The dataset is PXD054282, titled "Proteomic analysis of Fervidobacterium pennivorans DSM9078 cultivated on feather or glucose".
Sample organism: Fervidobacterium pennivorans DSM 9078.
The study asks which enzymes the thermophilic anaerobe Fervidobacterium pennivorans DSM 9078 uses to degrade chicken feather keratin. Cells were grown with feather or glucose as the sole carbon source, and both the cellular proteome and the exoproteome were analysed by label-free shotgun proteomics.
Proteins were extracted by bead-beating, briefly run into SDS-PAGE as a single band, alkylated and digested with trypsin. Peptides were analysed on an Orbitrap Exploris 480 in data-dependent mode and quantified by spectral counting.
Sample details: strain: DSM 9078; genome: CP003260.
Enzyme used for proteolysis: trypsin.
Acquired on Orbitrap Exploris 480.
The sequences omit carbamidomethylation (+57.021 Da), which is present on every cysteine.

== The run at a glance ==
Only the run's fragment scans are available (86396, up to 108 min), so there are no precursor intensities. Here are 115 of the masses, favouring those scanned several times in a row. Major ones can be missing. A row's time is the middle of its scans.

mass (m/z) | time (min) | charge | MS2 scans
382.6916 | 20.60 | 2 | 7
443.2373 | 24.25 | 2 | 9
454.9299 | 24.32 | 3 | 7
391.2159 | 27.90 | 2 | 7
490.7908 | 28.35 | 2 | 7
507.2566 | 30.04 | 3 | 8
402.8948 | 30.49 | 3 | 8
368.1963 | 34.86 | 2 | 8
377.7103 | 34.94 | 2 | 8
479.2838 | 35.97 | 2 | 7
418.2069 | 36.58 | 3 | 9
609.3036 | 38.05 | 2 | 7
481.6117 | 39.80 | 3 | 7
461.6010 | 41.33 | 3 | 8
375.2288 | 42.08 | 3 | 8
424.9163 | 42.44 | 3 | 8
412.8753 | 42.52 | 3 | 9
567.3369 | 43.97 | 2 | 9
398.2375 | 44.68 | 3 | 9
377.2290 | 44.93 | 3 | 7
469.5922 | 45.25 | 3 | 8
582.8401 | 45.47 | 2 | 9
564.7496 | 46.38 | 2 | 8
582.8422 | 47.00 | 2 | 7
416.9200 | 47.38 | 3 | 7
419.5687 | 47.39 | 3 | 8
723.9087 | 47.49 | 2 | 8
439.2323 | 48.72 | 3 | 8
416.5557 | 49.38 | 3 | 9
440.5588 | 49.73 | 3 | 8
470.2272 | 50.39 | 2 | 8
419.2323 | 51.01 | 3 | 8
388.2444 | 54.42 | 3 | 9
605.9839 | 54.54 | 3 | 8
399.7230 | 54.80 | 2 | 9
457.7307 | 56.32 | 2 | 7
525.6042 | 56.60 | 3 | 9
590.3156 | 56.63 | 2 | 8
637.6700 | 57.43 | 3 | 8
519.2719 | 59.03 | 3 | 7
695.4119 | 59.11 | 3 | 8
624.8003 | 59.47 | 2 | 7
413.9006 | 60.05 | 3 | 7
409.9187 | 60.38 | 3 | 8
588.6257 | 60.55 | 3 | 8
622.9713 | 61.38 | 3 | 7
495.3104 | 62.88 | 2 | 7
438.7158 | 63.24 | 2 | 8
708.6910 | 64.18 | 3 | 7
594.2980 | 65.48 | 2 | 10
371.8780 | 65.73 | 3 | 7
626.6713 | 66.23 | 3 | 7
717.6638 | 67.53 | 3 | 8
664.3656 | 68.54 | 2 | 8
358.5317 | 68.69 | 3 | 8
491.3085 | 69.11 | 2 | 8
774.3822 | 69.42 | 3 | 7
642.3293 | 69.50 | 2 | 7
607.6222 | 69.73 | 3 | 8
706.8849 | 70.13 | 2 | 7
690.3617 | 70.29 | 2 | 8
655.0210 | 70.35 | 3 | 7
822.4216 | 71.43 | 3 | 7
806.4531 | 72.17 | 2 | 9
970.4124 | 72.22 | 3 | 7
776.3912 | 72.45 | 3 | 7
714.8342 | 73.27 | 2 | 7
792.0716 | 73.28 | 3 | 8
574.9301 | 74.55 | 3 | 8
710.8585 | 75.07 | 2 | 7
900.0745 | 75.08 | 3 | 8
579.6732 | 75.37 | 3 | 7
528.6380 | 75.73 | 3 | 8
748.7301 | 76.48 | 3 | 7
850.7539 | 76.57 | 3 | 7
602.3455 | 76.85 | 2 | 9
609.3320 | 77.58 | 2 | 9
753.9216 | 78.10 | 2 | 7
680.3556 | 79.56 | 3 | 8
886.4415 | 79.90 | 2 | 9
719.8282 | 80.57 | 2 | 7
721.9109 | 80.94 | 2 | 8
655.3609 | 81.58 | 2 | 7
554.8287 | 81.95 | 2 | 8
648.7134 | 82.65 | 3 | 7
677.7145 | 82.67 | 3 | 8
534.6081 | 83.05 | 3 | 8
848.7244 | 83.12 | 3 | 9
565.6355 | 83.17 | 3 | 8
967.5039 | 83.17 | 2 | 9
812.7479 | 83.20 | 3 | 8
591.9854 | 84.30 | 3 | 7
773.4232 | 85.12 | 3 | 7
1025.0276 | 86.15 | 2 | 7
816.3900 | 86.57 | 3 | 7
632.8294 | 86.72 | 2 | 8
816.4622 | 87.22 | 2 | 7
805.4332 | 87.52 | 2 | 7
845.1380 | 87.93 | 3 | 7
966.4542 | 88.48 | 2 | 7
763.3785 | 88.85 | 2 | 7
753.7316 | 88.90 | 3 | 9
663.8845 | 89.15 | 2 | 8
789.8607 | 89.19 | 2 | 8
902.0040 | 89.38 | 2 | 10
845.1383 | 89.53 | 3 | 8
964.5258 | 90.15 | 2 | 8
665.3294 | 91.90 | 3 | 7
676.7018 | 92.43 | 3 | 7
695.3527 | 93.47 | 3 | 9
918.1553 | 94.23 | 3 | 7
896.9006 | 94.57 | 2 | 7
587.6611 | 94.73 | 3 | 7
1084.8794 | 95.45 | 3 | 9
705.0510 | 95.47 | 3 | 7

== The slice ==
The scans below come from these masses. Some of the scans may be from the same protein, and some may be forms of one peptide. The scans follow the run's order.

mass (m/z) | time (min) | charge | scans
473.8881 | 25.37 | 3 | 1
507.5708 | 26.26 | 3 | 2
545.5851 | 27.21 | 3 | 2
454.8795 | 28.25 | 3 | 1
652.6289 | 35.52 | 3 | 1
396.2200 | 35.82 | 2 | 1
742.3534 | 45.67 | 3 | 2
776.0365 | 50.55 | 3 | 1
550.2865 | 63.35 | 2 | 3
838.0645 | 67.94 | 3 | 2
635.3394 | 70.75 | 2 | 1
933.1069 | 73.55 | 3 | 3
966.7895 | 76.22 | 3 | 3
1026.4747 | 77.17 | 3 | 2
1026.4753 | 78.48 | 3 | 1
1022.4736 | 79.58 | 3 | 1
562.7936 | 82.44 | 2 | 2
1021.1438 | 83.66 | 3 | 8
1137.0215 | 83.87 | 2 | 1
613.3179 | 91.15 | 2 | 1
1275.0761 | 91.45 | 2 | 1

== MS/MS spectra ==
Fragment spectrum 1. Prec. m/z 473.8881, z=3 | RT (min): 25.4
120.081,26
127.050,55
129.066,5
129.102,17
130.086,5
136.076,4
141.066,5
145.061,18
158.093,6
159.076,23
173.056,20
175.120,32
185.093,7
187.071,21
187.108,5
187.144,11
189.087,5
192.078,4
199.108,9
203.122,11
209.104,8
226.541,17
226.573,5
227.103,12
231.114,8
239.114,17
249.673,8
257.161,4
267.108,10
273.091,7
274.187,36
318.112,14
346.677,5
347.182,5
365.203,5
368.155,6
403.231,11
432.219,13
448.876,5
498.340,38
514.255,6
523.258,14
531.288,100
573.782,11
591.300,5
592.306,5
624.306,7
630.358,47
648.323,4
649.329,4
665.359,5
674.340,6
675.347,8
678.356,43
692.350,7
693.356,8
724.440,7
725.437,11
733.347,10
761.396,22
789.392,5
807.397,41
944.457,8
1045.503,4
Peak identities: y1 +R 175.12; y2 +V 274.19; y3 +E 403.23; y5 +GA 531.29; y6 +F 678.36; y7 +E 807.40; y8 +H 944.46; y9 +T 1045.50; y9^2 523.26; y10^2 +T 573.78; y11^2 +T 624.31; b2 +GD 173.06; y1-NH3 158.09; y2-NH3 257.16; y5-NH3 514.26; y7-H2O 789.39; a2 145.06; internal GA 129.07; internal TH 239.11; internal HE 267.11; internal THE 368.16; imm F 120.08
Sequence: GDTTTHEFGAEVR [0.99]

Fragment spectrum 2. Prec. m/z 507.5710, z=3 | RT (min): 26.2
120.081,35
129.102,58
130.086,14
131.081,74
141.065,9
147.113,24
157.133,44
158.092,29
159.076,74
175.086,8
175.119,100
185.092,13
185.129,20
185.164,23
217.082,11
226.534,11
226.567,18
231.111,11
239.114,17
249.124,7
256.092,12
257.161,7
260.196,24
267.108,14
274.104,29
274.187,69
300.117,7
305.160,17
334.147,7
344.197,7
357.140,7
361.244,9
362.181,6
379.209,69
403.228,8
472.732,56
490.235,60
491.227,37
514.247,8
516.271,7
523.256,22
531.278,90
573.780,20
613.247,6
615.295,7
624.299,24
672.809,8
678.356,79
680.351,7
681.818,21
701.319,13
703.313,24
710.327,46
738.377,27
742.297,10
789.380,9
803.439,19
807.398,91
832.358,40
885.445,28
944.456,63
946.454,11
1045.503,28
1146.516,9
Relative to scan 1, the neutral mass is about 101.05 Da heavier. The peaks in common include that scan's y3, y6, y7, y8, y9, y9^2, y10^2 and y11^2. Moved by the same mass: that scan's b2 to 274.10 (b3 here).
Peak identities: y1 +R 175.12; y2 +V 274.19; y3 +E 403.23; y6 +FGA 678.36; y7 +E 807.40; y8 +H 944.46; y8^2 472.73; y9 +T 1045.50; y9^2 523.26; y10^2 +T 573.78; y11^2 +T 624.30; y12^2 +D 681.82; y13^2 +G 710.33; b2 +TG 159.08; b3 +D 274.10; y1-NH3 158.09; y2-NH3 257.16; y7-H2O 789.38; y9-H2O^2 514.25; y11-H2O^2 615.30; y12-H2O^2 672.81; y13-H2O^2 701.32; b2-H2O 141.07; b3-H2O 256.09; b4-H2O 357.14; a2 131.08; internal DT 217.08; internal TH 239.11; internal HE 267.11; imm F 120.08
Sequence: TGDTTTHEFGAEVR [0.99]

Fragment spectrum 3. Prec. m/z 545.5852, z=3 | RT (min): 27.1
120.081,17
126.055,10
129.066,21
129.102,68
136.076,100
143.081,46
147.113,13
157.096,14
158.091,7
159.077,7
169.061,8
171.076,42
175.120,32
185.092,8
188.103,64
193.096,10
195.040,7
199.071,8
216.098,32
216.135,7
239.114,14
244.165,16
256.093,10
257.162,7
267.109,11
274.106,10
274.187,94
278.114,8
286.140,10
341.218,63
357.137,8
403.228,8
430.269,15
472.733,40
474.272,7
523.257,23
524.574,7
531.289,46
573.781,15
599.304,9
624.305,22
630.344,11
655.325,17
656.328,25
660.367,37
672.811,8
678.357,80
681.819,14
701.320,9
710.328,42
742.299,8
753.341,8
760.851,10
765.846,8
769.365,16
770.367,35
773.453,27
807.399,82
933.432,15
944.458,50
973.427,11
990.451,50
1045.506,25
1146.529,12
Compared with scan 2, the neutral mass is about 114.04 Da heavier. Shared peaks include scan 2's y8, y8^2, y9, y9^2, y10^2, y11^2, y12^2 and y13^2.
Peak identities: y1 +R 175.12; y2 +V 274.19; y3 +E 403.23; y4 +A 474.27; y5 +G 531.29; y6 +F 678.36; y7 +E 807.40; y8 +H 944.46; y8^2 472.73; y9 +T 1045.51; y9^2 523.26; y10^2 +T 573.78; y11^2 +T 624.31; y12^2 +D 681.82; y13^2 +G 710.33; y14^2 +T 760.85; b2 +NT 216.10; y1-NH3 158.09; y2-NH3 257.16; y12-H2O^2 672.81; y13-H2O^2 701.32; b2-NH3 199.07; b3-NH3 256.09; a2 188.10; internal GA 129.07; internal TG 159.08; internal TH 239.11; internal HE 267.11; internal TGD 274.11; imm F 120.08
Sequence: NTGDTTTHEFGAEVR [0.99]

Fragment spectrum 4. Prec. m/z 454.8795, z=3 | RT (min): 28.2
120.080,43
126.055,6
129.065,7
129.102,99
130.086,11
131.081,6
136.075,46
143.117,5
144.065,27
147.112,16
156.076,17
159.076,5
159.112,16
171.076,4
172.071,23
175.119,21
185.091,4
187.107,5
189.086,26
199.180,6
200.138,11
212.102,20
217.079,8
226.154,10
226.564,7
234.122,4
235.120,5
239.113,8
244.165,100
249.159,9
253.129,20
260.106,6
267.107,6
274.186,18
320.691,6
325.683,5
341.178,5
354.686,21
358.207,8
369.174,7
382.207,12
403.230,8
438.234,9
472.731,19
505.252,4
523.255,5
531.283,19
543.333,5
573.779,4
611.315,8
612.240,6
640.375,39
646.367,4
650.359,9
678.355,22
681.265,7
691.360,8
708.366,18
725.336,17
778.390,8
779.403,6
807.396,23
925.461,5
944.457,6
Compared with scan 1, the neutral mass is about 57.03 Da lighter. Shared peaks include scan 1's y2, y3, y5, y6, y7, y8, y9^2 and y10^2.
Peak identities: y1 +R 175.12; y2 +V 274.19; y3 +E 403.23; y5 +GA 531.28; y6 +F 678.36; y7 +E 807.40; y8 +H 944.46; y8^2 472.73; y9^2 +T 523.26; y10^2 +T 573.78; b2 +DT 217.08; a2 189.09; imm F 120.08
Sequence: DTTTHEFGAEVR [0.99]

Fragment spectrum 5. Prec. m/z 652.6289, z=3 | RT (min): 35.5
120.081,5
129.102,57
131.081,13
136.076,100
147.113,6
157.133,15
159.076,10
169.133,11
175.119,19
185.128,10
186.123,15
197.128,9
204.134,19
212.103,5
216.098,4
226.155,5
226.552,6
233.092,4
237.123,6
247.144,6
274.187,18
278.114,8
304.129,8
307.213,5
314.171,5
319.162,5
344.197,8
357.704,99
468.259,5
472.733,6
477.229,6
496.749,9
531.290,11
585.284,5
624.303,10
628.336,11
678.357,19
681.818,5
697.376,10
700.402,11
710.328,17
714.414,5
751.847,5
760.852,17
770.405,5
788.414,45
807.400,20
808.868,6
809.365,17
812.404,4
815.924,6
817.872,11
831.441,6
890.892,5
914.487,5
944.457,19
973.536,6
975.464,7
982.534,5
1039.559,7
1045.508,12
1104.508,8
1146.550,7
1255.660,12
Relative to scan 3, the neutral mass is about 321.13 Da heavier. Recurring here: that scan's y7, y8, y8^2, y9, y11^2, y12^2, y13^2 and y14^2.
Peak identities: y1 +R 175.12; y2 +V 274.19; y5 +GAE 531.29; y6 +F 678.36; y7 +E 807.40; y8 +H 944.46; y8^2 472.73; y9 +T 1045.51; y10 +T 1146.55; y11^2 +T 624.30; y12^2 +D 681.82; y13^2 +G 710.33; y14^2 +T 760.85; y15^2 +N 817.87; b2 +GT 159.08; y14-H2O^2 751.85; y15-H2O^2 808.87; y15-NH3^2 809.37; y16-NH3^2 890.89; b3-H2O 304.13; a2 131.08; internal NT 216.10; internal YN 278.11; imm F 120.08; imm Y 136.08
Sequence: GTYNTGDTTTHEFGAEVR [0.99]

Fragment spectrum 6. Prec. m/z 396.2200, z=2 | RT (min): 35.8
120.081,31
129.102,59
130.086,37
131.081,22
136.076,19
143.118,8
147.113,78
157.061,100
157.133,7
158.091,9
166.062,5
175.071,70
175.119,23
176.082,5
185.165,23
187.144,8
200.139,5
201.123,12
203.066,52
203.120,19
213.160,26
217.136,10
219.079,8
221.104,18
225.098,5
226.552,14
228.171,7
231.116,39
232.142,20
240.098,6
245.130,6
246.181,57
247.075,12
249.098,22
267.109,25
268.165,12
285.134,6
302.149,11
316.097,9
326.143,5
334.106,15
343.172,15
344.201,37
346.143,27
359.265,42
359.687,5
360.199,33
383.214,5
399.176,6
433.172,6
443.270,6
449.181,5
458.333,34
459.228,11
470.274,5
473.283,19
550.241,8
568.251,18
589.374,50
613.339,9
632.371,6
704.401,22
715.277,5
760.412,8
Peak identities: y1 +K 147.11; y2 +V 246.18; y3 +L 359.27; y4 +V 458.33; y5 +M 589.37; y6 +D 704.40; b2 +SD 203.07; b3 +M 334.11; b4 +V 433.17; y1-H2O 129.10; y1-NH3 130.09; y2-H2O 228.17; b3-H2O 316.10; a2 175.07; internal MVL 344.20; internal DMV 346.14; internal MVLV 443.27; internal DMVL 459.23
Sequence: SDMVLVK [0.99]

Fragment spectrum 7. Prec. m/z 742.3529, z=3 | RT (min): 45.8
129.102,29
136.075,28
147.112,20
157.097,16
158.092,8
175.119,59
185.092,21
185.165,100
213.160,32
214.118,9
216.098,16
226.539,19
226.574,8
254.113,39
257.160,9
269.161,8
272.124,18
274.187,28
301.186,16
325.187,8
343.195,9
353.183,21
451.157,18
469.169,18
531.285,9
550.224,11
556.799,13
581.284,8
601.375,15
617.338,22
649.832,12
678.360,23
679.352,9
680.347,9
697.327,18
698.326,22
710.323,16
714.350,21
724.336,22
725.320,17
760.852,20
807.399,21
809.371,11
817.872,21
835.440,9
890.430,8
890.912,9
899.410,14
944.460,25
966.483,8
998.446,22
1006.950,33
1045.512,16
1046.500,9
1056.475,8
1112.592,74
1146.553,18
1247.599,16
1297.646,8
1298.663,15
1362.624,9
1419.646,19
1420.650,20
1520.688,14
Against scan 5, this peptide measures about 269.17 Da heavier. Shared peaks include that scan's y6, y7, y8, y9, y10, y13^2, y14^2 and y15^2.
Peak identities: y1 +R 175.12; y2 +V 274.19; y5 +GAE 531.29; y6 +F 678.36; y7 +E 807.40; y8 +H 944.46; y9 +T 1045.51; y10 +T 1146.55; y11 +T 1247.60; y12 +D 1362.62; y13 +G 1419.65; y13^2 710.32; y14 +T 1520.69; y14^2 760.85; y15^2 +N 817.87; y16^2 +Y 899.41; y19^2 +GGT 1006.95; y20^2 +V 1056.48; b2 +IV 213.16; y1-NH3 158.09; y2-NH3 257.16; y19-NH3^2 998.45; a2 185.17; internal VG-CO 129.10; internal VG 157.10; internal VGG 214.12; internal NT 216.10; imm Y 136.08; y13 iso1 1420.65
Sequence: IVGGTYNTGDTTTHEFGAEVR [0.99]

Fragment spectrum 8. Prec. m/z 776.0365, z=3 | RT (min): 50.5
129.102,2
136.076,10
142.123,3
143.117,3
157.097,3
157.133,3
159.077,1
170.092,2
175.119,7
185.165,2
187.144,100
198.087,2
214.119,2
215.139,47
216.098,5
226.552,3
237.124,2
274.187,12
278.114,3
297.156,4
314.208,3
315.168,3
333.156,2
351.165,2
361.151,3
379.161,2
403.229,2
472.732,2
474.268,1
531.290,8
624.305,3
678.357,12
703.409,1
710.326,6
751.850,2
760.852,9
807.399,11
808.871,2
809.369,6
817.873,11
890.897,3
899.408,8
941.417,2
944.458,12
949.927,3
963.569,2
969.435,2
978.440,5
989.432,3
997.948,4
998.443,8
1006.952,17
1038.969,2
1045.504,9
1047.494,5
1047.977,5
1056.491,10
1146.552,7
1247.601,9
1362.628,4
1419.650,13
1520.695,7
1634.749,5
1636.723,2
Relative to scan 7, the neutral mass is about 101.05 Da heavier. The peaks in common include that scan's y13, y13^2, y14, y14^2, y15^2, y16^2, y19^2 and y20^2. Moved by the same mass: scan 7's b2 to 314.21 (b3 here).
Peak identities: y1 +R 175.12; y2 +V 274.19; y3 +E 403.23; y4 +A 474.27; y5 +G 531.29; y6 +F 678.36; y7 +E 807.40; y8 +H 944.46; y8^2 472.73; y9 +T 1045.50; y10 +T 1146.55; y11 +T 1247.60; y11^2 624.31; y12 +D 1362.63; y13 +G 1419.65; y13^2 710.33; y14 +T 1520.70; y14^2 760.85; y15 +N 1634.75; y15^2 817.87; y16^2 +Y 899.41; y17^2 +T 949.93; y18^2 +G 978.44; y19^2 +G 1006.95; y20^2 +V 1056.49; b2 +TI 215.14; b3 +V 314.21; y15-H2O^2 808.87; y16-NH3^2 890.90; y17-NH3^2 941.42; y18-H2O^2 969.44; y19-H2O^2 997.95; y19-NH3^2 998.44; y20-NH3^2 1047.98; a2 187.14; internal VG-CO 129.10; internal VG 157.10; internal GT 159.08; internal NT-H2O 198.09; internal VGG 214.12; internal NT 216.10; internal YN 278.11; internal VGGT 315.17; internal TYN-H2O 361.15; internal TYN 379.16; imm Y 136.08
Sequence: TIVGGTYNTGDTTTHEFGAEVR [0.99]

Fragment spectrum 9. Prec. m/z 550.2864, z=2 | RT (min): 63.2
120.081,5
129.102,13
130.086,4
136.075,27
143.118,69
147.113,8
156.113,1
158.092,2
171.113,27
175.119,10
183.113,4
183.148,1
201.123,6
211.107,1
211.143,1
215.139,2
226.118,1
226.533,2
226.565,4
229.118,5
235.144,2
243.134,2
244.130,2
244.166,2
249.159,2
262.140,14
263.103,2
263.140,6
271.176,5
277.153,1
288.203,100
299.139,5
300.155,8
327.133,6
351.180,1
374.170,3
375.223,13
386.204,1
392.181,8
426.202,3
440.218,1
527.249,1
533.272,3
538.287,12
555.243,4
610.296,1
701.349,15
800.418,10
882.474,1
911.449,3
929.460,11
Peak identities: y1 +K 147.11; y2 +D 262.14; y3 +L 375.22; y4 +Y 538.29; y5 +Y 701.35; y5^2 351.18; y6 +V 800.42; y7 +E 929.46; b2 +GL 171.11; b3 +E 300.16; y1-H2O 129.10; y1-NH3 130.09; y2-H2O 244.13; y7-H2O 911.45; a2 143.12; internal EV-CO 201.12; internal EV-H2O 211.11; internal LE-CO 215.14; internal EV 229.12; internal VY-CO 235.14; internal LE 243.13; internal YL-CO 249.16; internal VY 263.14; internal YL 277.15; internal YY-CO 299.14; internal YY 327.13; internal EVY-H2O 374.17; internal EVY 392.18; internal VYY 426.20; internal YYL 440.22; internal EVYY 555.24; imm Y 136.08
Sequence: GLEVYYLDK [0.99]

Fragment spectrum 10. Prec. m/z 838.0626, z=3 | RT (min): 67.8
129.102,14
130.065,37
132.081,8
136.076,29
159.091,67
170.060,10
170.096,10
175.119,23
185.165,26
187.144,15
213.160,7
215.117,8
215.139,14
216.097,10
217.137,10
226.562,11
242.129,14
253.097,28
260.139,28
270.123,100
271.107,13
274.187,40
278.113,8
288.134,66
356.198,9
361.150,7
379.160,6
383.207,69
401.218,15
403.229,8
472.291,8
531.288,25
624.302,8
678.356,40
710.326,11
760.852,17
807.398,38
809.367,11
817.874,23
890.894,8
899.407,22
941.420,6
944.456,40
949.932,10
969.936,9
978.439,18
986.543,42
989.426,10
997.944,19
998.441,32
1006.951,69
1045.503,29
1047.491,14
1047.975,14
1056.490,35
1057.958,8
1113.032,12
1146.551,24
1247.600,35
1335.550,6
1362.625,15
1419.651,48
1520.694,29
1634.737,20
Compared with scan 8, this peptide measures about 186.08 Da heavier. Recurring here: that scan's y14^2, y15, y15^2, y16^2, y17^2, y18^2, y19^2 and y20^2. Moved by the same mass: scan 8's b2 to 401.22 (b3 here).
Peak identities: y1 +R 175.12; y2 +V 274.19; y3 +E 403.23; y5 +GA 531.29; y6 +F 678.36; y7 +E 807.40; y8 +H 944.46; y9 +T 1045.50; y10 +T 1146.55; y11 +T 1247.60; y11^2 624.30; y12 +D 1362.63; y13 +G 1419.65; y13^2 710.33; y14 +T 1520.69; y14^2 760.85; y15 +N 1634.74; y15^2 817.87; y16^2 +Y 899.41; y17^2 +T 949.93; y18^2 +G 978.44; y19^2 +G 1006.95; y20^2 +V 1056.49; y21^2 +I 1113.03; b2 +WT 288.13; b3 +I 401.22; y15-NH3^2 809.37; y16-NH3^2 890.89; y17-NH3^2 941.42; y19-H2O^2 997.94; y19-NH3^2 998.44; y20-NH3^2 1047.98; b2-H2O 270.12; b3-H2O 383.21; a2 260.14; internal IV-CO 185.17; internal TI-CO 187.14; internal IV 213.16; internal TI 215.14; internal NT 216.10; internal YN 278.11; internal TYN-H2O 361.15; internal TYN 379.16; imm Y 136.08; imm W 159.09
Sequence: WTIVGGTYNTGDTTTHEFGAEVR [0.99]

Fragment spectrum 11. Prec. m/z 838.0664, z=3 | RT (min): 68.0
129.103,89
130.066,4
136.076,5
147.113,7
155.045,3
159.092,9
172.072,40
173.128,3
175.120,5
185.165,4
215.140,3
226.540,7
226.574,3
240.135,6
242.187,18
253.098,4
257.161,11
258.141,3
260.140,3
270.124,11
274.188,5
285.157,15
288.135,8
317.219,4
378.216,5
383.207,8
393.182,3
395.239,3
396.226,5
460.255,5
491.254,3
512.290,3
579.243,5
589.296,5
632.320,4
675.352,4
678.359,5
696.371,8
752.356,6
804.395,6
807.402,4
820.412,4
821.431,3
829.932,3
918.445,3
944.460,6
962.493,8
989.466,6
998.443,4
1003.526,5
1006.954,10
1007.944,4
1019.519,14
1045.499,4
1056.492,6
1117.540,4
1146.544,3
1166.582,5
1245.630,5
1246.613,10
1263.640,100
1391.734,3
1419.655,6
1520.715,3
Same precursor as scan 10 and at about the same time. The peaks in common include that scan's y2, y6, y7, y8, y13, y14, y19^2 and y20^2.
Peak identities: y1 +R 175.12; y2 +V 274.19; y6 678.36; y7 +E 807.40; y8 +H 944.46; y13 1419.66; y14 +T 1520.72; y19^2 1006.95; y20^2 +V 1056.49; b2 +WT 288.14; y2-NH3 257.16; y19-NH3^2 998.44; b2-H2O 270.12; b3-H2O 383.21; a2 260.14; imm Y 136.08; imm W 159.09
Sequence: WTIVGGTYNTGDTTTHEFGAEVR [0.99]

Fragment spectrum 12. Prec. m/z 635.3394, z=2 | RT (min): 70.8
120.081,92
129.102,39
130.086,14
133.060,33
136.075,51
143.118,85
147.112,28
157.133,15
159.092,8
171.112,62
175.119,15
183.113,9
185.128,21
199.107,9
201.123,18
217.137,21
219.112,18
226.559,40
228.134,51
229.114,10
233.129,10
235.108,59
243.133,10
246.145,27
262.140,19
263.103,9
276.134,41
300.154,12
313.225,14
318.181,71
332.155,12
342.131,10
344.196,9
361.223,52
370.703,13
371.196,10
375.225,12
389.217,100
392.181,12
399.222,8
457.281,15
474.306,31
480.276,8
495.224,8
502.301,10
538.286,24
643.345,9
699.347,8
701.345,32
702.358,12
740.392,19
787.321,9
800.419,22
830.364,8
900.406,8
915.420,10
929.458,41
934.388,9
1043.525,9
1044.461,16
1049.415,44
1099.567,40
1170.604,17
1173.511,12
Against scan 9, this peptide measures about 170.11 Da heavier. The peaks in common include that scan's y1, y2, y3, y4, y5, y6 and y7.
Peak identities: y1 +K 147.11; y2 +D 262.14; y3 +L 375.23; y4 +Y 538.29; y5 +Y 701.35; y6 +V 800.42; y7 +E 929.46; y9 +GL 1099.57; y10 +A 1170.60; b2 +VA 171.11; b3 +G 228.13; y1-H2O 129.10; y1-NH3 130.09; a2 143.12; internal GLE 300.15; internal EVY 392.18; internal GLEV 399.22; imm Y 136.08
Sequence: VAGLEVYYLDK [0.99]

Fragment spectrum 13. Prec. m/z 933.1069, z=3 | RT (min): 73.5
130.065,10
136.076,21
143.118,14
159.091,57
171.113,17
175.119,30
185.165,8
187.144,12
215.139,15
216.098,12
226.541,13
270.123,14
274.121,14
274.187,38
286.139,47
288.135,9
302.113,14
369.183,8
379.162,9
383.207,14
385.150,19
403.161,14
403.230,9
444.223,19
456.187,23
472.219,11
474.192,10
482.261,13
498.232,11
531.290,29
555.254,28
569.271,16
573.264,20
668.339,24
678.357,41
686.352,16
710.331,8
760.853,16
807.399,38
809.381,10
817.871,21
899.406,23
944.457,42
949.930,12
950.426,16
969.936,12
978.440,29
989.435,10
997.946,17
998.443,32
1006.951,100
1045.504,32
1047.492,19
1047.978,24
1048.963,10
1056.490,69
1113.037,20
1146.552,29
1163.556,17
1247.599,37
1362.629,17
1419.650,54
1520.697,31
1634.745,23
Relative to scan 11, the neutral mass is about 285.12 Da heavier. Shared peaks include that scan's y2, y6, y7, y8, y13, y14, y19^2 and y20^2. Moved by the same mass: scan 11's b2 to 573.26 (b5 here).
Peak identities: y1 +R 175.12; y2 +V 274.19; y3 +E 403.23; y5 +GA 531.29; y6 +F 678.36; y7 +E 807.40; y8 +H 944.46; y9 +T 1045.50; y10 +T 1146.55; y11 +T 1247.60; y12 +D 1362.63; y13 +G 1419.65; y13^2 710.33; y14 +T 1520.70; y14^2 760.85; y15 +N 1634.75; y15^2 817.87; y16^2 +Y 899.41; y17^2 +T 949.93; y18^2 +G 978.44; y19^2 +G 1006.95; y20^2 +V 1056.49; y21^2 +I 1113.04; b2 +VA 171.11; b3 +D 286.14; b4 +W 472.22; b5 +T 573.26; b6 +I 686.35; y18-NH3^2 969.94; y19-H2O^2 997.95; y19-NH3^2 998.44; y20-NH3^2 1047.98; b5-H2O 555.25; b6-H2O 668.34; a2 143.12; a4 444.22; internal TI-CO 187.14; internal TI 215.14; internal NT 216.10; internal WT-H2O 270.12; internal DW-CO 274.12; internal WT 288.14; internal DW 302.11; internal TYN 379.16; internal DWT-H2O 385.15; internal DWT 403.16; imm Y 136.08; imm W 159.09; y17^2 iso1 950.43
Sequence: VADWTIVGGTYNTGDTTTHEFGAEVR [0.99]

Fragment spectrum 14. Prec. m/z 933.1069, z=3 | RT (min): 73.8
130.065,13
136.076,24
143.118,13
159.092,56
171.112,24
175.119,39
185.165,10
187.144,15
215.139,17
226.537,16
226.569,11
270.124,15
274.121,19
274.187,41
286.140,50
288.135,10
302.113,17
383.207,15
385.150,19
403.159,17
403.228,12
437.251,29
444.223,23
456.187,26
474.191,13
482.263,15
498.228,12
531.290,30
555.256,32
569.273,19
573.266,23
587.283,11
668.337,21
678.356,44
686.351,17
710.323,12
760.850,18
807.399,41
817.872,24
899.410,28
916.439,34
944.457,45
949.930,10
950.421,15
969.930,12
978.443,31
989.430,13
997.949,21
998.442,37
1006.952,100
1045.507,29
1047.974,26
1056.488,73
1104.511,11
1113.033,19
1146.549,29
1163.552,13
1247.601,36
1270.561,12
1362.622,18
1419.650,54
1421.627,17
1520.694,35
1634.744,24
Same precursor as scan 13 and at about the same time. Shared peaks include scan 13's y15, y15^2, y16^2, y17^2, y18^2, y19^2, y20^2 and y21^2.
Peak identities: y1 +R 175.12; y2 +V 274.19; y3 +E 403.23; y5 +GA 531.29; y6 +F 678.36; y7 +E 807.40; y8 +H 944.46; y9 +T 1045.51; y10 +T 1146.55; y11 +T 1247.60; y12 +D 1362.62; y13 +G 1419.65; y13^2 710.32; y14 +T 1520.69; y14^2 760.85; y15 +N 1634.74; y15^2 817.87; y16^2 +Y 899.41; y17^2 +T 949.93; y18^2 +G 978.44; y19^2 +G 1006.95; y20^2 +V 1056.49; y21^2 +I 1113.03; b2 +VA 171.11; b3 +D 286.14; b5 +WT 573.27; b6 +I 686.35; y18-NH3^2 969.93; y19-H2O^2 997.95; y19-NH3^2 998.44; y20-NH3^2 1047.97; y21-NH3^2 1104.51; b5-H2O 555.26; b6-H2O 668.34; a2 143.12; internal TI-CO 187.14; internal TI 215.14; internal WT-H2O 270.12; internal WT 288.14; internal DW 302.11; internal DWT-H2O 385.15; internal DWT 403.16; imm Y 136.08; imm W 159.09
Sequence: VADWTIVGGTYNTGDTTTHEFGAEVR [0.99]

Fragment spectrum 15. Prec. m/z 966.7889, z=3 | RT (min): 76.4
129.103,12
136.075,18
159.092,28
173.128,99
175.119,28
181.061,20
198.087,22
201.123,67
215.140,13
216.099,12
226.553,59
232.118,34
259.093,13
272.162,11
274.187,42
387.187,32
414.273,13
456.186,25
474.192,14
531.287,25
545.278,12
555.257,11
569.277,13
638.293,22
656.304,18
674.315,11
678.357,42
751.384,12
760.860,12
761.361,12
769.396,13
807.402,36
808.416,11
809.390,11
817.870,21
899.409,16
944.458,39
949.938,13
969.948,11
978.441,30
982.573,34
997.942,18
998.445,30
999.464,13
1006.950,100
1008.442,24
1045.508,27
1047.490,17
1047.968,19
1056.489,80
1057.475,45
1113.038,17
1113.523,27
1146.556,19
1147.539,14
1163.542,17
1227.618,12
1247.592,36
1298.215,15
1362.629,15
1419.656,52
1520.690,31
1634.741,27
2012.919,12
Relative to scan 13, the neutral mass is about 101.05 Da heavier. Shared peaks include that scan's y15, y15^2, y16^2, y17^2, y18^2, y19^2, y20^2 and y21^2. Shifted by that mass: that scan's b2 to 272.16 (b3 here), b3 to 387.19 (b4 here), b5 to 674.32 (b6 here).
Peak identities: y1 +R 175.12; y2 +V 274.19; y5 +GAE 531.29; y6 +F 678.36; y7 +E 807.40; y8 +H 944.46; y9 +T 1045.51; y10 +T 1146.56; y11 +T 1247.59; y12 +D 1362.63; y13 +G 1419.66; y14 +T 1520.69; y14^2 760.86; y15 +N 1634.74; y15^2 817.87; y16^2 +Y 899.41; y17^2 +T 949.94; y18^2 +G 978.44; y19 +G 2012.92; y19^2 1006.95; y20^2 +V 1056.49; y21^2 +I 1113.04; y22^2 +T 1163.54; b2 +TV 201.12; b3 +A 272.16; b4 +D 387.19; b6 +WT 674.32; y19-H2O^2 997.94; y19-NH3^2 998.45; y20-H2O^2 1047.49; y20-NH3^2 1047.97; b5-H2O 555.26; b6-H2O 656.30; b7-H2O 769.40; a2 173.13; internal NT-H2O 198.09; internal TI 215.14; internal NT 216.10; imm Y 136.08; imm W 159.09; y14^2 iso1 761.36
Sequence: TVADWTIVGGTYNTGDTTTHEFGAEVR [0.99]

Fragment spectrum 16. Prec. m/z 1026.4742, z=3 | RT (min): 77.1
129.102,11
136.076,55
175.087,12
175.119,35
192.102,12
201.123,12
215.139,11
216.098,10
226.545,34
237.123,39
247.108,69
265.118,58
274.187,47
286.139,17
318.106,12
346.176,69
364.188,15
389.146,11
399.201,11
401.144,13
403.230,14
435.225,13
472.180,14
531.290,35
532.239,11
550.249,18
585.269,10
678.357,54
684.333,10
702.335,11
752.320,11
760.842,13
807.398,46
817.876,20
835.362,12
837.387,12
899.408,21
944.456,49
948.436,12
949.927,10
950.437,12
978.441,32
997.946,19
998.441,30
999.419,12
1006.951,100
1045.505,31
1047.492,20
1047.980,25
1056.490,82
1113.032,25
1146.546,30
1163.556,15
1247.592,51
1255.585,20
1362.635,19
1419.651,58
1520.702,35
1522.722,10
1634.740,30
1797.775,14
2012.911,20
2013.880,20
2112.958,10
Compared with scan 15, this peptide measures about 179.06 Da heavier. Recurring here: that scan's y16^2, y17^2, y18^2, y19, y19^2, y20^2, y21^2 and y22^2.
Peak identities: y1 +R 175.12; y2 +V 274.19; y3 +E 403.23; y5 +GA 531.29; y6 +F 678.36; y7 +E 807.40; y8 +H 944.46; y9 +T 1045.51; y10 +T 1146.55; y11 +T 1247.59; y12 +D 1362.64; y13 +G 1419.65; y14 +T 1520.70; y14^2 760.84; y15 +N 1634.74; y15^2 817.88; y16 +Y 1797.78; y16^2 899.41; y17^2 +T 949.93; y18^2 +G 978.44; y19 +G 2012.91; y19^2 1006.95; y20^2 +V 1056.49; y21^2 +I 1113.03; y22^2 +T 1163.56; b2 +YT 265.12; b3 +V 364.19; b4 +A 435.23; b5 +D 550.25; b6 +W[+15.9949] 752.32; y19-H2O^2 997.95; y19-NH3^2 998.44; y20-H2O^2 1047.49; y20-NH3^2 1047.98; y23-H2O^2 1255.59; b2-H2O 247.11; b3-H2O 346.18; b5-H2O 532.24; b7-H2O 835.36; b8-H2O 948.44; a2 237.12; internal TV 201.12; internal TI 215.14; internal NT 216.10; internal VAD 286.14; internal DW[+15.9949] 318.11; internal ADW[+15.9949] 389.15; imm Y 136.08; y17^2 iso1 950.44
Sequence: YTVADW[+15.9949]TIVGGTYNTGDTTTHEFGAEVR [0.90]

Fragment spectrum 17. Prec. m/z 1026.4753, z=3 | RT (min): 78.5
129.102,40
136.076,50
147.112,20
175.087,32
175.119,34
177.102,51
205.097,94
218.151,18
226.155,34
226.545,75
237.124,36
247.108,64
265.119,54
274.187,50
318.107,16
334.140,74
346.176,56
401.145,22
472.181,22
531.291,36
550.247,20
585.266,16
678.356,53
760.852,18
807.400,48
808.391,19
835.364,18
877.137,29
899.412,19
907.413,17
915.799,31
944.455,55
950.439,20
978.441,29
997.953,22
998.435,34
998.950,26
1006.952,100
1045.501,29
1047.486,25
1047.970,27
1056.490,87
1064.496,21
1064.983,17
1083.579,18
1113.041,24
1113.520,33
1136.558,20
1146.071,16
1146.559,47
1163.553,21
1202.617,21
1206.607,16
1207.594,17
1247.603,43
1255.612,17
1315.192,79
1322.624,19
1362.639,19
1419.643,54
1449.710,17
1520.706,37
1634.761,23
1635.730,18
The same precursor as scan 16. Shared peaks include scan 16's y14^2, y15, y16^2, y18^2, y19^2, y20^2, y21^2 and y22^2.
Peak identities: y1 +R 175.12; y2 +V 274.19; y5 +GAE 531.29; y6 +F 678.36; y7 +E 807.40; y8 +H 944.46; y9 +T 1045.50; y10 +T 1146.56; y11 +T 1247.60; y12 +D 1362.64; y13 +G 1419.64; y14 +T 1520.71; y14^2 760.85; y15 +N 1634.76; y16^2 +Y 899.41; y18^2 +GT 978.44; y19^2 +G 1006.95; y20^2 +V 1056.49; y21^2 +I 1113.04; y22^2 +T 1163.55; b2 +YT 265.12; b5 +VAD 550.25; y19-H2O^2 997.95; y19-NH3^2 998.44; y20-H2O^2 1047.49; y20-NH3^2 1047.97; b2-H2O 247.11; b3-H2O 346.18; b7-H2O 835.36; a2 237.12; internal FG-CO 177.10; internal FG 205.10; internal DW[+15.9949] 318.11; internal EFG 334.14; imm Y 136.08
Sequence: YTVADW[+15.9949]TIVGGTYNTGDTTTHEFGAEVR [0.90]

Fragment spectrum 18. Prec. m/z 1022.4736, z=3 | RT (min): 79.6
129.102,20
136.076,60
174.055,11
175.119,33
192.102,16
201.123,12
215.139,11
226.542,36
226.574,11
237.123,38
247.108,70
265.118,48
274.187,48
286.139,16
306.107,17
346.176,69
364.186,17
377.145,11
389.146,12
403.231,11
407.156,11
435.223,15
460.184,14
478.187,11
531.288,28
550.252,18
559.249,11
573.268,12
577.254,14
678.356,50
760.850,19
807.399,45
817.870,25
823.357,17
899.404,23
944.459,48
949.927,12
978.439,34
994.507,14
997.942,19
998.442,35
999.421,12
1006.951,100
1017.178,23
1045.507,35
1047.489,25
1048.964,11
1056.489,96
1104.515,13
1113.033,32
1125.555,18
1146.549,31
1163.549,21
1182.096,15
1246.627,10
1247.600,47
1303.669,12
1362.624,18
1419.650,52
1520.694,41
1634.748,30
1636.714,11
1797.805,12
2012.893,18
Compared with scan 16, this peptide measures about 12.00 Da lighter. Recurring here: scan 16's y16^2, y17^2, y18^2, y19, y19^2, y20^2, y21^2 and y22^2.
Peak identities: y1 +R 175.12; y2 +V 274.19; y3 +E 403.23; y5 +GA 531.29; y6 +F 678.36; y7 +E 807.40; y8 +H 944.46; y9 +T 1045.51; y10 +T 1146.55; y11 +T 1247.60; y12 +D 1362.62; y13 +G 1419.65; y14 +T 1520.69; y14^2 760.85; y15 +N 1634.75; y15^2 817.87; y16 +Y 1797.81; y16^2 899.40; y17^2 +T 949.93; y18^2 +G 978.44; y19 +G 2012.89; y19^2 1006.95; y20^2 +V 1056.49; y21^2 +I 1113.03; y22^2 +T 1163.55; b2 +YT 265.12; b3 +V 364.19; b4 +A 435.22; b5 +D 550.25; y19-H2O^2 997.94; y19-NH3^2 998.44; y20-H2O^2 1047.49; y21-NH3^2 1104.52; b2-H2O 247.11; b3-H2O 346.18; b7-H2O 823.36; a2 237.12; internal TV 201.12; internal TI 215.14; internal VAD 286.14; internal DW[+3.9949] 306.11; internal ADW[+3.9949] 377.15; internal DW[+3.9949]T-H2O 389.15; internal DW[+3.9949]T 407.16; imm Y 136.08
Sequence: YTVADW[+3.9949]TIVGGTYNTGDTTTHEFGAEVR [0.90]

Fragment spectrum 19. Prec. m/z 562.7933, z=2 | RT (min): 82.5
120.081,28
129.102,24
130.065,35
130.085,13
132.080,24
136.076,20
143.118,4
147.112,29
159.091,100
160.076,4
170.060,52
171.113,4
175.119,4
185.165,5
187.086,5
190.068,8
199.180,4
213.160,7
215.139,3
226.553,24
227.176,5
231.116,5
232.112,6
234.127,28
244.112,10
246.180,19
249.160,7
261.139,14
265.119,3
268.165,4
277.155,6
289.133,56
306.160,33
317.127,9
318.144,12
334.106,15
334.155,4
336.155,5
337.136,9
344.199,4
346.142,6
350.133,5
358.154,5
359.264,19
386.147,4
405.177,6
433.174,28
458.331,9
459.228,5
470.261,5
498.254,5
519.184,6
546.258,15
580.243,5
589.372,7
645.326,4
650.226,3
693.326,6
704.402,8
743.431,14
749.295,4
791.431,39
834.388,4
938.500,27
Compared with scan 6, this peptide measures about 333.15 Da heavier. Recurring here: scan 6's y1, y2, y3, y4, y5 and y6.
Peak identities: y1 +K 147.11; y2 +V 246.18; y3 +L 359.26; y4 +V 458.33; y5 +M 589.37; y6 +D 704.40; y7 +S 791.43; y8 +F 938.50; b2 +WF 334.16; y1-H2O 129.10; y1-NH3 130.09; a2 306.16; internal SDM 334.11; internal MVL 344.20; internal DMV 346.14; internal FSD 350.13; internal SDMV 433.17; internal DMVL 459.23; imm F 120.08; imm W 159.09
Sequence: WFSDMVLVK [0.99]

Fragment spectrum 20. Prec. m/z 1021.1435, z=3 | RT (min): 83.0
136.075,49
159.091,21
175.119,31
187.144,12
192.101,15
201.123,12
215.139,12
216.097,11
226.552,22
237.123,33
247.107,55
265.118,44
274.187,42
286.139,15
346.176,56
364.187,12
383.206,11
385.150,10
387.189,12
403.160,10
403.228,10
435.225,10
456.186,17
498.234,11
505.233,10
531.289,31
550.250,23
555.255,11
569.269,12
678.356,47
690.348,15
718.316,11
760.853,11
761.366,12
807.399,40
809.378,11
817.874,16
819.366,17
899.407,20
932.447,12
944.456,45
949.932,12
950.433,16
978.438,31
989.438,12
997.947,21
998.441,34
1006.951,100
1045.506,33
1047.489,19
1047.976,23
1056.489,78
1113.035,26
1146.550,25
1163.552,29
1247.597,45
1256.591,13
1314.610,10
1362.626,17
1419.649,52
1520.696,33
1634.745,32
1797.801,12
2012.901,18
Against scan 18, this peptide measures about 3.99 Da lighter. Recurring here: that scan's y16, y16^2, y17^2, y18^2, y19, y19^2, y20^2 and y21^2.
Peak identities: y1 +R 175.12; y2 +V 274.19; y3 +E 403.23; y5 +GA 531.29; y6 +F 678.36; y7 +E 807.40; y8 +H 944.46; y9 +T 1045.51; y10 +T 1146.55; y11 +T 1247.60; y12 +D 1362.63; y13 +G 1419.65; y14 +T 1520.70; y14^2 760.85; y15 +N 1634.75; y15^2 817.87; y16 +Y 1797.80; y16^2 899.41; y17^2 +T 949.93; y18^2 +G 978.44; y19 +G 2012.90; y19^2 1006.95; y20^2 +V 1056.49; y21^2 +I 1113.04; y23^2 +WT 1256.59; b2 +YT 265.12; b3 +V 364.19; b4 +A 435.23; b5 +D 550.25; y19-H2O^2 997.95; y19-NH3^2 998.44; y20-H2O^2 1047.49; y20-NH3^2 1047.98; b2-H2O 247.11; b3-H2O 346.18; b6-H2O 718.32; b7-H2O 819.37; b8-H2O 932.45; a2 237.12; internal TI-CO 187.14; internal TV 201.12; internal TI 215.14; internal NT 216.10; internal VAD 286.14; internal DWT-H2O 385.15; internal TVAD 387.19; internal DWT 403.16; imm Y 136.08; imm W 159.09; y17^2 iso1 950.43
Sequence: YTVADWTIVGGTYNTGDTTTHEFGAEVR [0.99]

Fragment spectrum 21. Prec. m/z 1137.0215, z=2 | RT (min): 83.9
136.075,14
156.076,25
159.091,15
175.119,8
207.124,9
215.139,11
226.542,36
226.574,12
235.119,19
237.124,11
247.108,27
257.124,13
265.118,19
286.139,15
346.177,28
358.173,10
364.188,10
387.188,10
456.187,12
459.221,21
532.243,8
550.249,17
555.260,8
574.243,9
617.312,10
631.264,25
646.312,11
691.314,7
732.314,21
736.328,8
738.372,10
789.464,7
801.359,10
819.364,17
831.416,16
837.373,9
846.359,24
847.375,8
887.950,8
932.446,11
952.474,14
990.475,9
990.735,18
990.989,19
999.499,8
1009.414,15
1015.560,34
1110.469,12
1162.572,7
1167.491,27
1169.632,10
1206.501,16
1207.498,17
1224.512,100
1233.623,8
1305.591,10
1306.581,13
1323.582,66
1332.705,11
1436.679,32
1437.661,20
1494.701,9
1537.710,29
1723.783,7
Against scan 20, this peptide measures about 788.38 Da lighter. Shared peaks include that scan's b2, b3 and b5. Shifted by that mass: that scan's y8 to 156.08 (y1 here), y9 to 257.12 (y2 here), y10 to 358.17 (y3 here), y11 to 459.22 (y4 here), y12 to 574.24 (y5 here).
Peak identities: y1 +H 156.08; y2 +T 257.12; y3 +T 358.17; y4 +T 459.22; y5 +D 574.24; y6 +G 631.26; y7 +T 732.31; y8 +N 846.36; y9 +Y 1009.41; y10 +T 1110.47; y11 +G 1167.49; y12 +G 1224.51; y13 +V 1323.58; y14 +I 1436.68; y15 +T 1537.71; y16 +W 1723.78; b2 +YT 265.12; b3 +V 364.19; b5 +AD 550.25; b6 +W 736.33; b7 +T 837.37; y12-H2O 1206.50; y12-NH3 1207.50; b2-H2O 247.11; b3-H2O 346.18; b5-H2O 532.24; b7-H2O 819.36; b8-H2O 932.45; a2 237.12; internal TI 215.14; internal VAD 286.14; internal TVAD 387.19; imm Y 136.08; imm W 159.09
Sequence: YTVADWTIVGGTYNTGDTTTH [0.99]

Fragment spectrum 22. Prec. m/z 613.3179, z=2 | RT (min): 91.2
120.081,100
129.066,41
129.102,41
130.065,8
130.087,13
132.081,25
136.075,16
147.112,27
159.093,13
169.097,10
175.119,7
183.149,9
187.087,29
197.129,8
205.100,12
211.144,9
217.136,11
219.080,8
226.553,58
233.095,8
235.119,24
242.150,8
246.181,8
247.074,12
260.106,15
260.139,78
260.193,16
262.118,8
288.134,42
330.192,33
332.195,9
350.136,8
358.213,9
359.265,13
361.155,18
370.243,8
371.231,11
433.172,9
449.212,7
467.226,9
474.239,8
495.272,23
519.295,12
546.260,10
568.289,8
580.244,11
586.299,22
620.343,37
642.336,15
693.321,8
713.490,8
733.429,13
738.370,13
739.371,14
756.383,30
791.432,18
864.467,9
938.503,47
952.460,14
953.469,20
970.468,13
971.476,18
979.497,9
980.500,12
Against scan 19, this peptide measures about 101.05 Da heavier. Recurring here: scan 19's y1, y2, y3, y7 and y8.
Peak identities: y1 +K 147.11; y2 +V 246.18; y3 +L 359.27; y7 791.43; y8 +F 938.50; b2 +TW 288.13; y1-H2O 129.10; y1-NH3 130.09; a2 260.14; internal FSD 350.14; internal SDMV 433.17; imm F 120.08; imm W 159.09
Sequence: TWFSDMVLVK [0.99]

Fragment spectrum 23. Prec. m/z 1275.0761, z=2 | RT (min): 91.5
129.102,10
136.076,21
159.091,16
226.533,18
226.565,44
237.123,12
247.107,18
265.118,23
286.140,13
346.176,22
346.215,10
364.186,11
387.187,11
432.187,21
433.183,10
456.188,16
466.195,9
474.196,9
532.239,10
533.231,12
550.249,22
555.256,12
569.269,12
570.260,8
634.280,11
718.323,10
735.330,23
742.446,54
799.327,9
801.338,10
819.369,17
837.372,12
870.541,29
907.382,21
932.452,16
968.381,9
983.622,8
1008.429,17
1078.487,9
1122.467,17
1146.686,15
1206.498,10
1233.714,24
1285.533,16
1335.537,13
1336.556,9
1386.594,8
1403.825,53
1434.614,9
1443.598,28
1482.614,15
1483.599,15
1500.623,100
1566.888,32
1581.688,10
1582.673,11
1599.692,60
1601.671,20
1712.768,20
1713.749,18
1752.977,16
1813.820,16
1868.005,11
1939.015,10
Relative to scan 21, this peptide measures about 276.11 Da heavier. The peaks in common include that scan's b2, b3, b5 and b7. Moved by the same mass: that scan's y1 to 432.19 (y3 here), y2 to 533.23 (y4 here), y3 to 634.28 (y5 here), y4 to 735.33 (y6 here), y6 to 907.38 (y8 here).
Peak identities: y3 +HEF 432.19; y4 +T 533.23; y5 +T 634.28; y6 +T 735.33; y8 +GD 907.38; y9 +T 1008.43; y10 +N 1122.47; y11 +Y 1285.53; y12 +T 1386.59; y13 +G 1443.60; y14 +G 1500.62; y15 +V 1599.69; y16 +I 1712.77; y17 +T 1813.82; b2 +YT 265.12; b3 +V 364.19; b5 +AD 550.25; b7 +WT 837.37; y14-H2O 1482.61; y14-NH3 1483.60; y15-H2O 1581.69; y15-NH3 1582.67; b2-H2O 247.11; b3-H2O 346.18; b5-H2O 532.24; b6-H2O 718.32; b7-H2O 819.37; b8-H2O 932.45; a2 237.12; internal VAD 286.14; internal TVAD 387.19; internal ADWT 474.20; imm Y 136.08; imm W 159.09
Sequence: YTVADWTIVGGTYNTGDTTTHEF [0.99]

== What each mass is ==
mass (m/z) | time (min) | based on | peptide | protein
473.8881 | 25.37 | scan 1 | GDTTTHEFGAEVR | Uncharacterized protein (H9UEN0)
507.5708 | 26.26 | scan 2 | TGDTTTHEFGAEVR | Uncharacterized protein (H9UEN0)
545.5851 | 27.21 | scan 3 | NTGDTTTHEFGAEVR | Uncharacterized protein (H9UEN0)
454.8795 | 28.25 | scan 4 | DTTTHEFGAEVR | Uncharacterized protein (H9UEN0)
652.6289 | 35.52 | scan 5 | GTYNTGDTTTHEFGAEVR | Uncharacterized protein (H9UEN0)
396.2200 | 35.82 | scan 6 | SDMVLVK | Uncharacterized protein (H9UEN0)
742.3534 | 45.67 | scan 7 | IVGGTYNTGDTTTHEFGAEVR | Uncharacterized protein (H9UEN0)
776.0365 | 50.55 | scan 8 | TIVGGTYNTGDTTTHEFGAEVR | Uncharacterized protein (H9UEN0)
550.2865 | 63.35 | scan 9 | GLEVYYLDK | Uncharacterized protein (H9UEN0)
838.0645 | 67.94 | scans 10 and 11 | WTIVGGTYNTGDTTTHEFGAEVR | Uncharacterized protein (H9UEN0)
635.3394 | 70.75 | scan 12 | VAGLEVYYLDK | Uncharacterized protein (H9UEN0)
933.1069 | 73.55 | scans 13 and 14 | VADWTIVGGTYNTGDTTTHEFGAEVR | Uncharacterized protein (H9UEN0)
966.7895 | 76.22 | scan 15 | TVADWTIVGGTYNTGDTTTHEFGAEVR | Uncharacterized protein (H9UEN0)
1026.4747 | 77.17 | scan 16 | YTVADW[+15.9949]TIVGGTYNTGDTTTHEFGAEVR | Uncharacterized protein (H9UEN0)
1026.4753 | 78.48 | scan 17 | YTVADW[+15.9949]TIVGGTYNTGDTTTHEFGAEVR | Uncharacterized protein (H9UEN0)
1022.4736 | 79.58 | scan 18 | YTVADW[+3.9949]TIVGGTYNTGDTTTHEFGAEVR | Uncharacterized protein (H9UEN0)
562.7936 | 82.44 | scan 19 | WFSDMVLVK | Uncharacterized protein (H9UEN0)
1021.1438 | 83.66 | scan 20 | YTVADWTIVGGTYNTGDTTTHEFGAEVR | Uncharacterized protein (H9UEN0)
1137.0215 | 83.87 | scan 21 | YTVADWTIVGGTYNTGDTTTH | Uncharacterized protein (H9UEN0)
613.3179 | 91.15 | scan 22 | TWFSDMVLVK | Uncharacterized protein (H9UEN0)
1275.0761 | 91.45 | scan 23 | YTVADWTIVGGTYNTGDTTTHEF | Uncharacterized protein (H9UEN0)

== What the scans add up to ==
- Scans 1, 2, 3, 4, 5, 6, 7, 8, 9, 10, 11, 12, 13, 14, 15, 16, 17, 18, 19, 20, 21, 22 and 23: 18 peptides of Uncharacterized protein (Ferpe_1924, H9UEN0). These scans cover residues 144-154 and 161-198 of its 445 residues.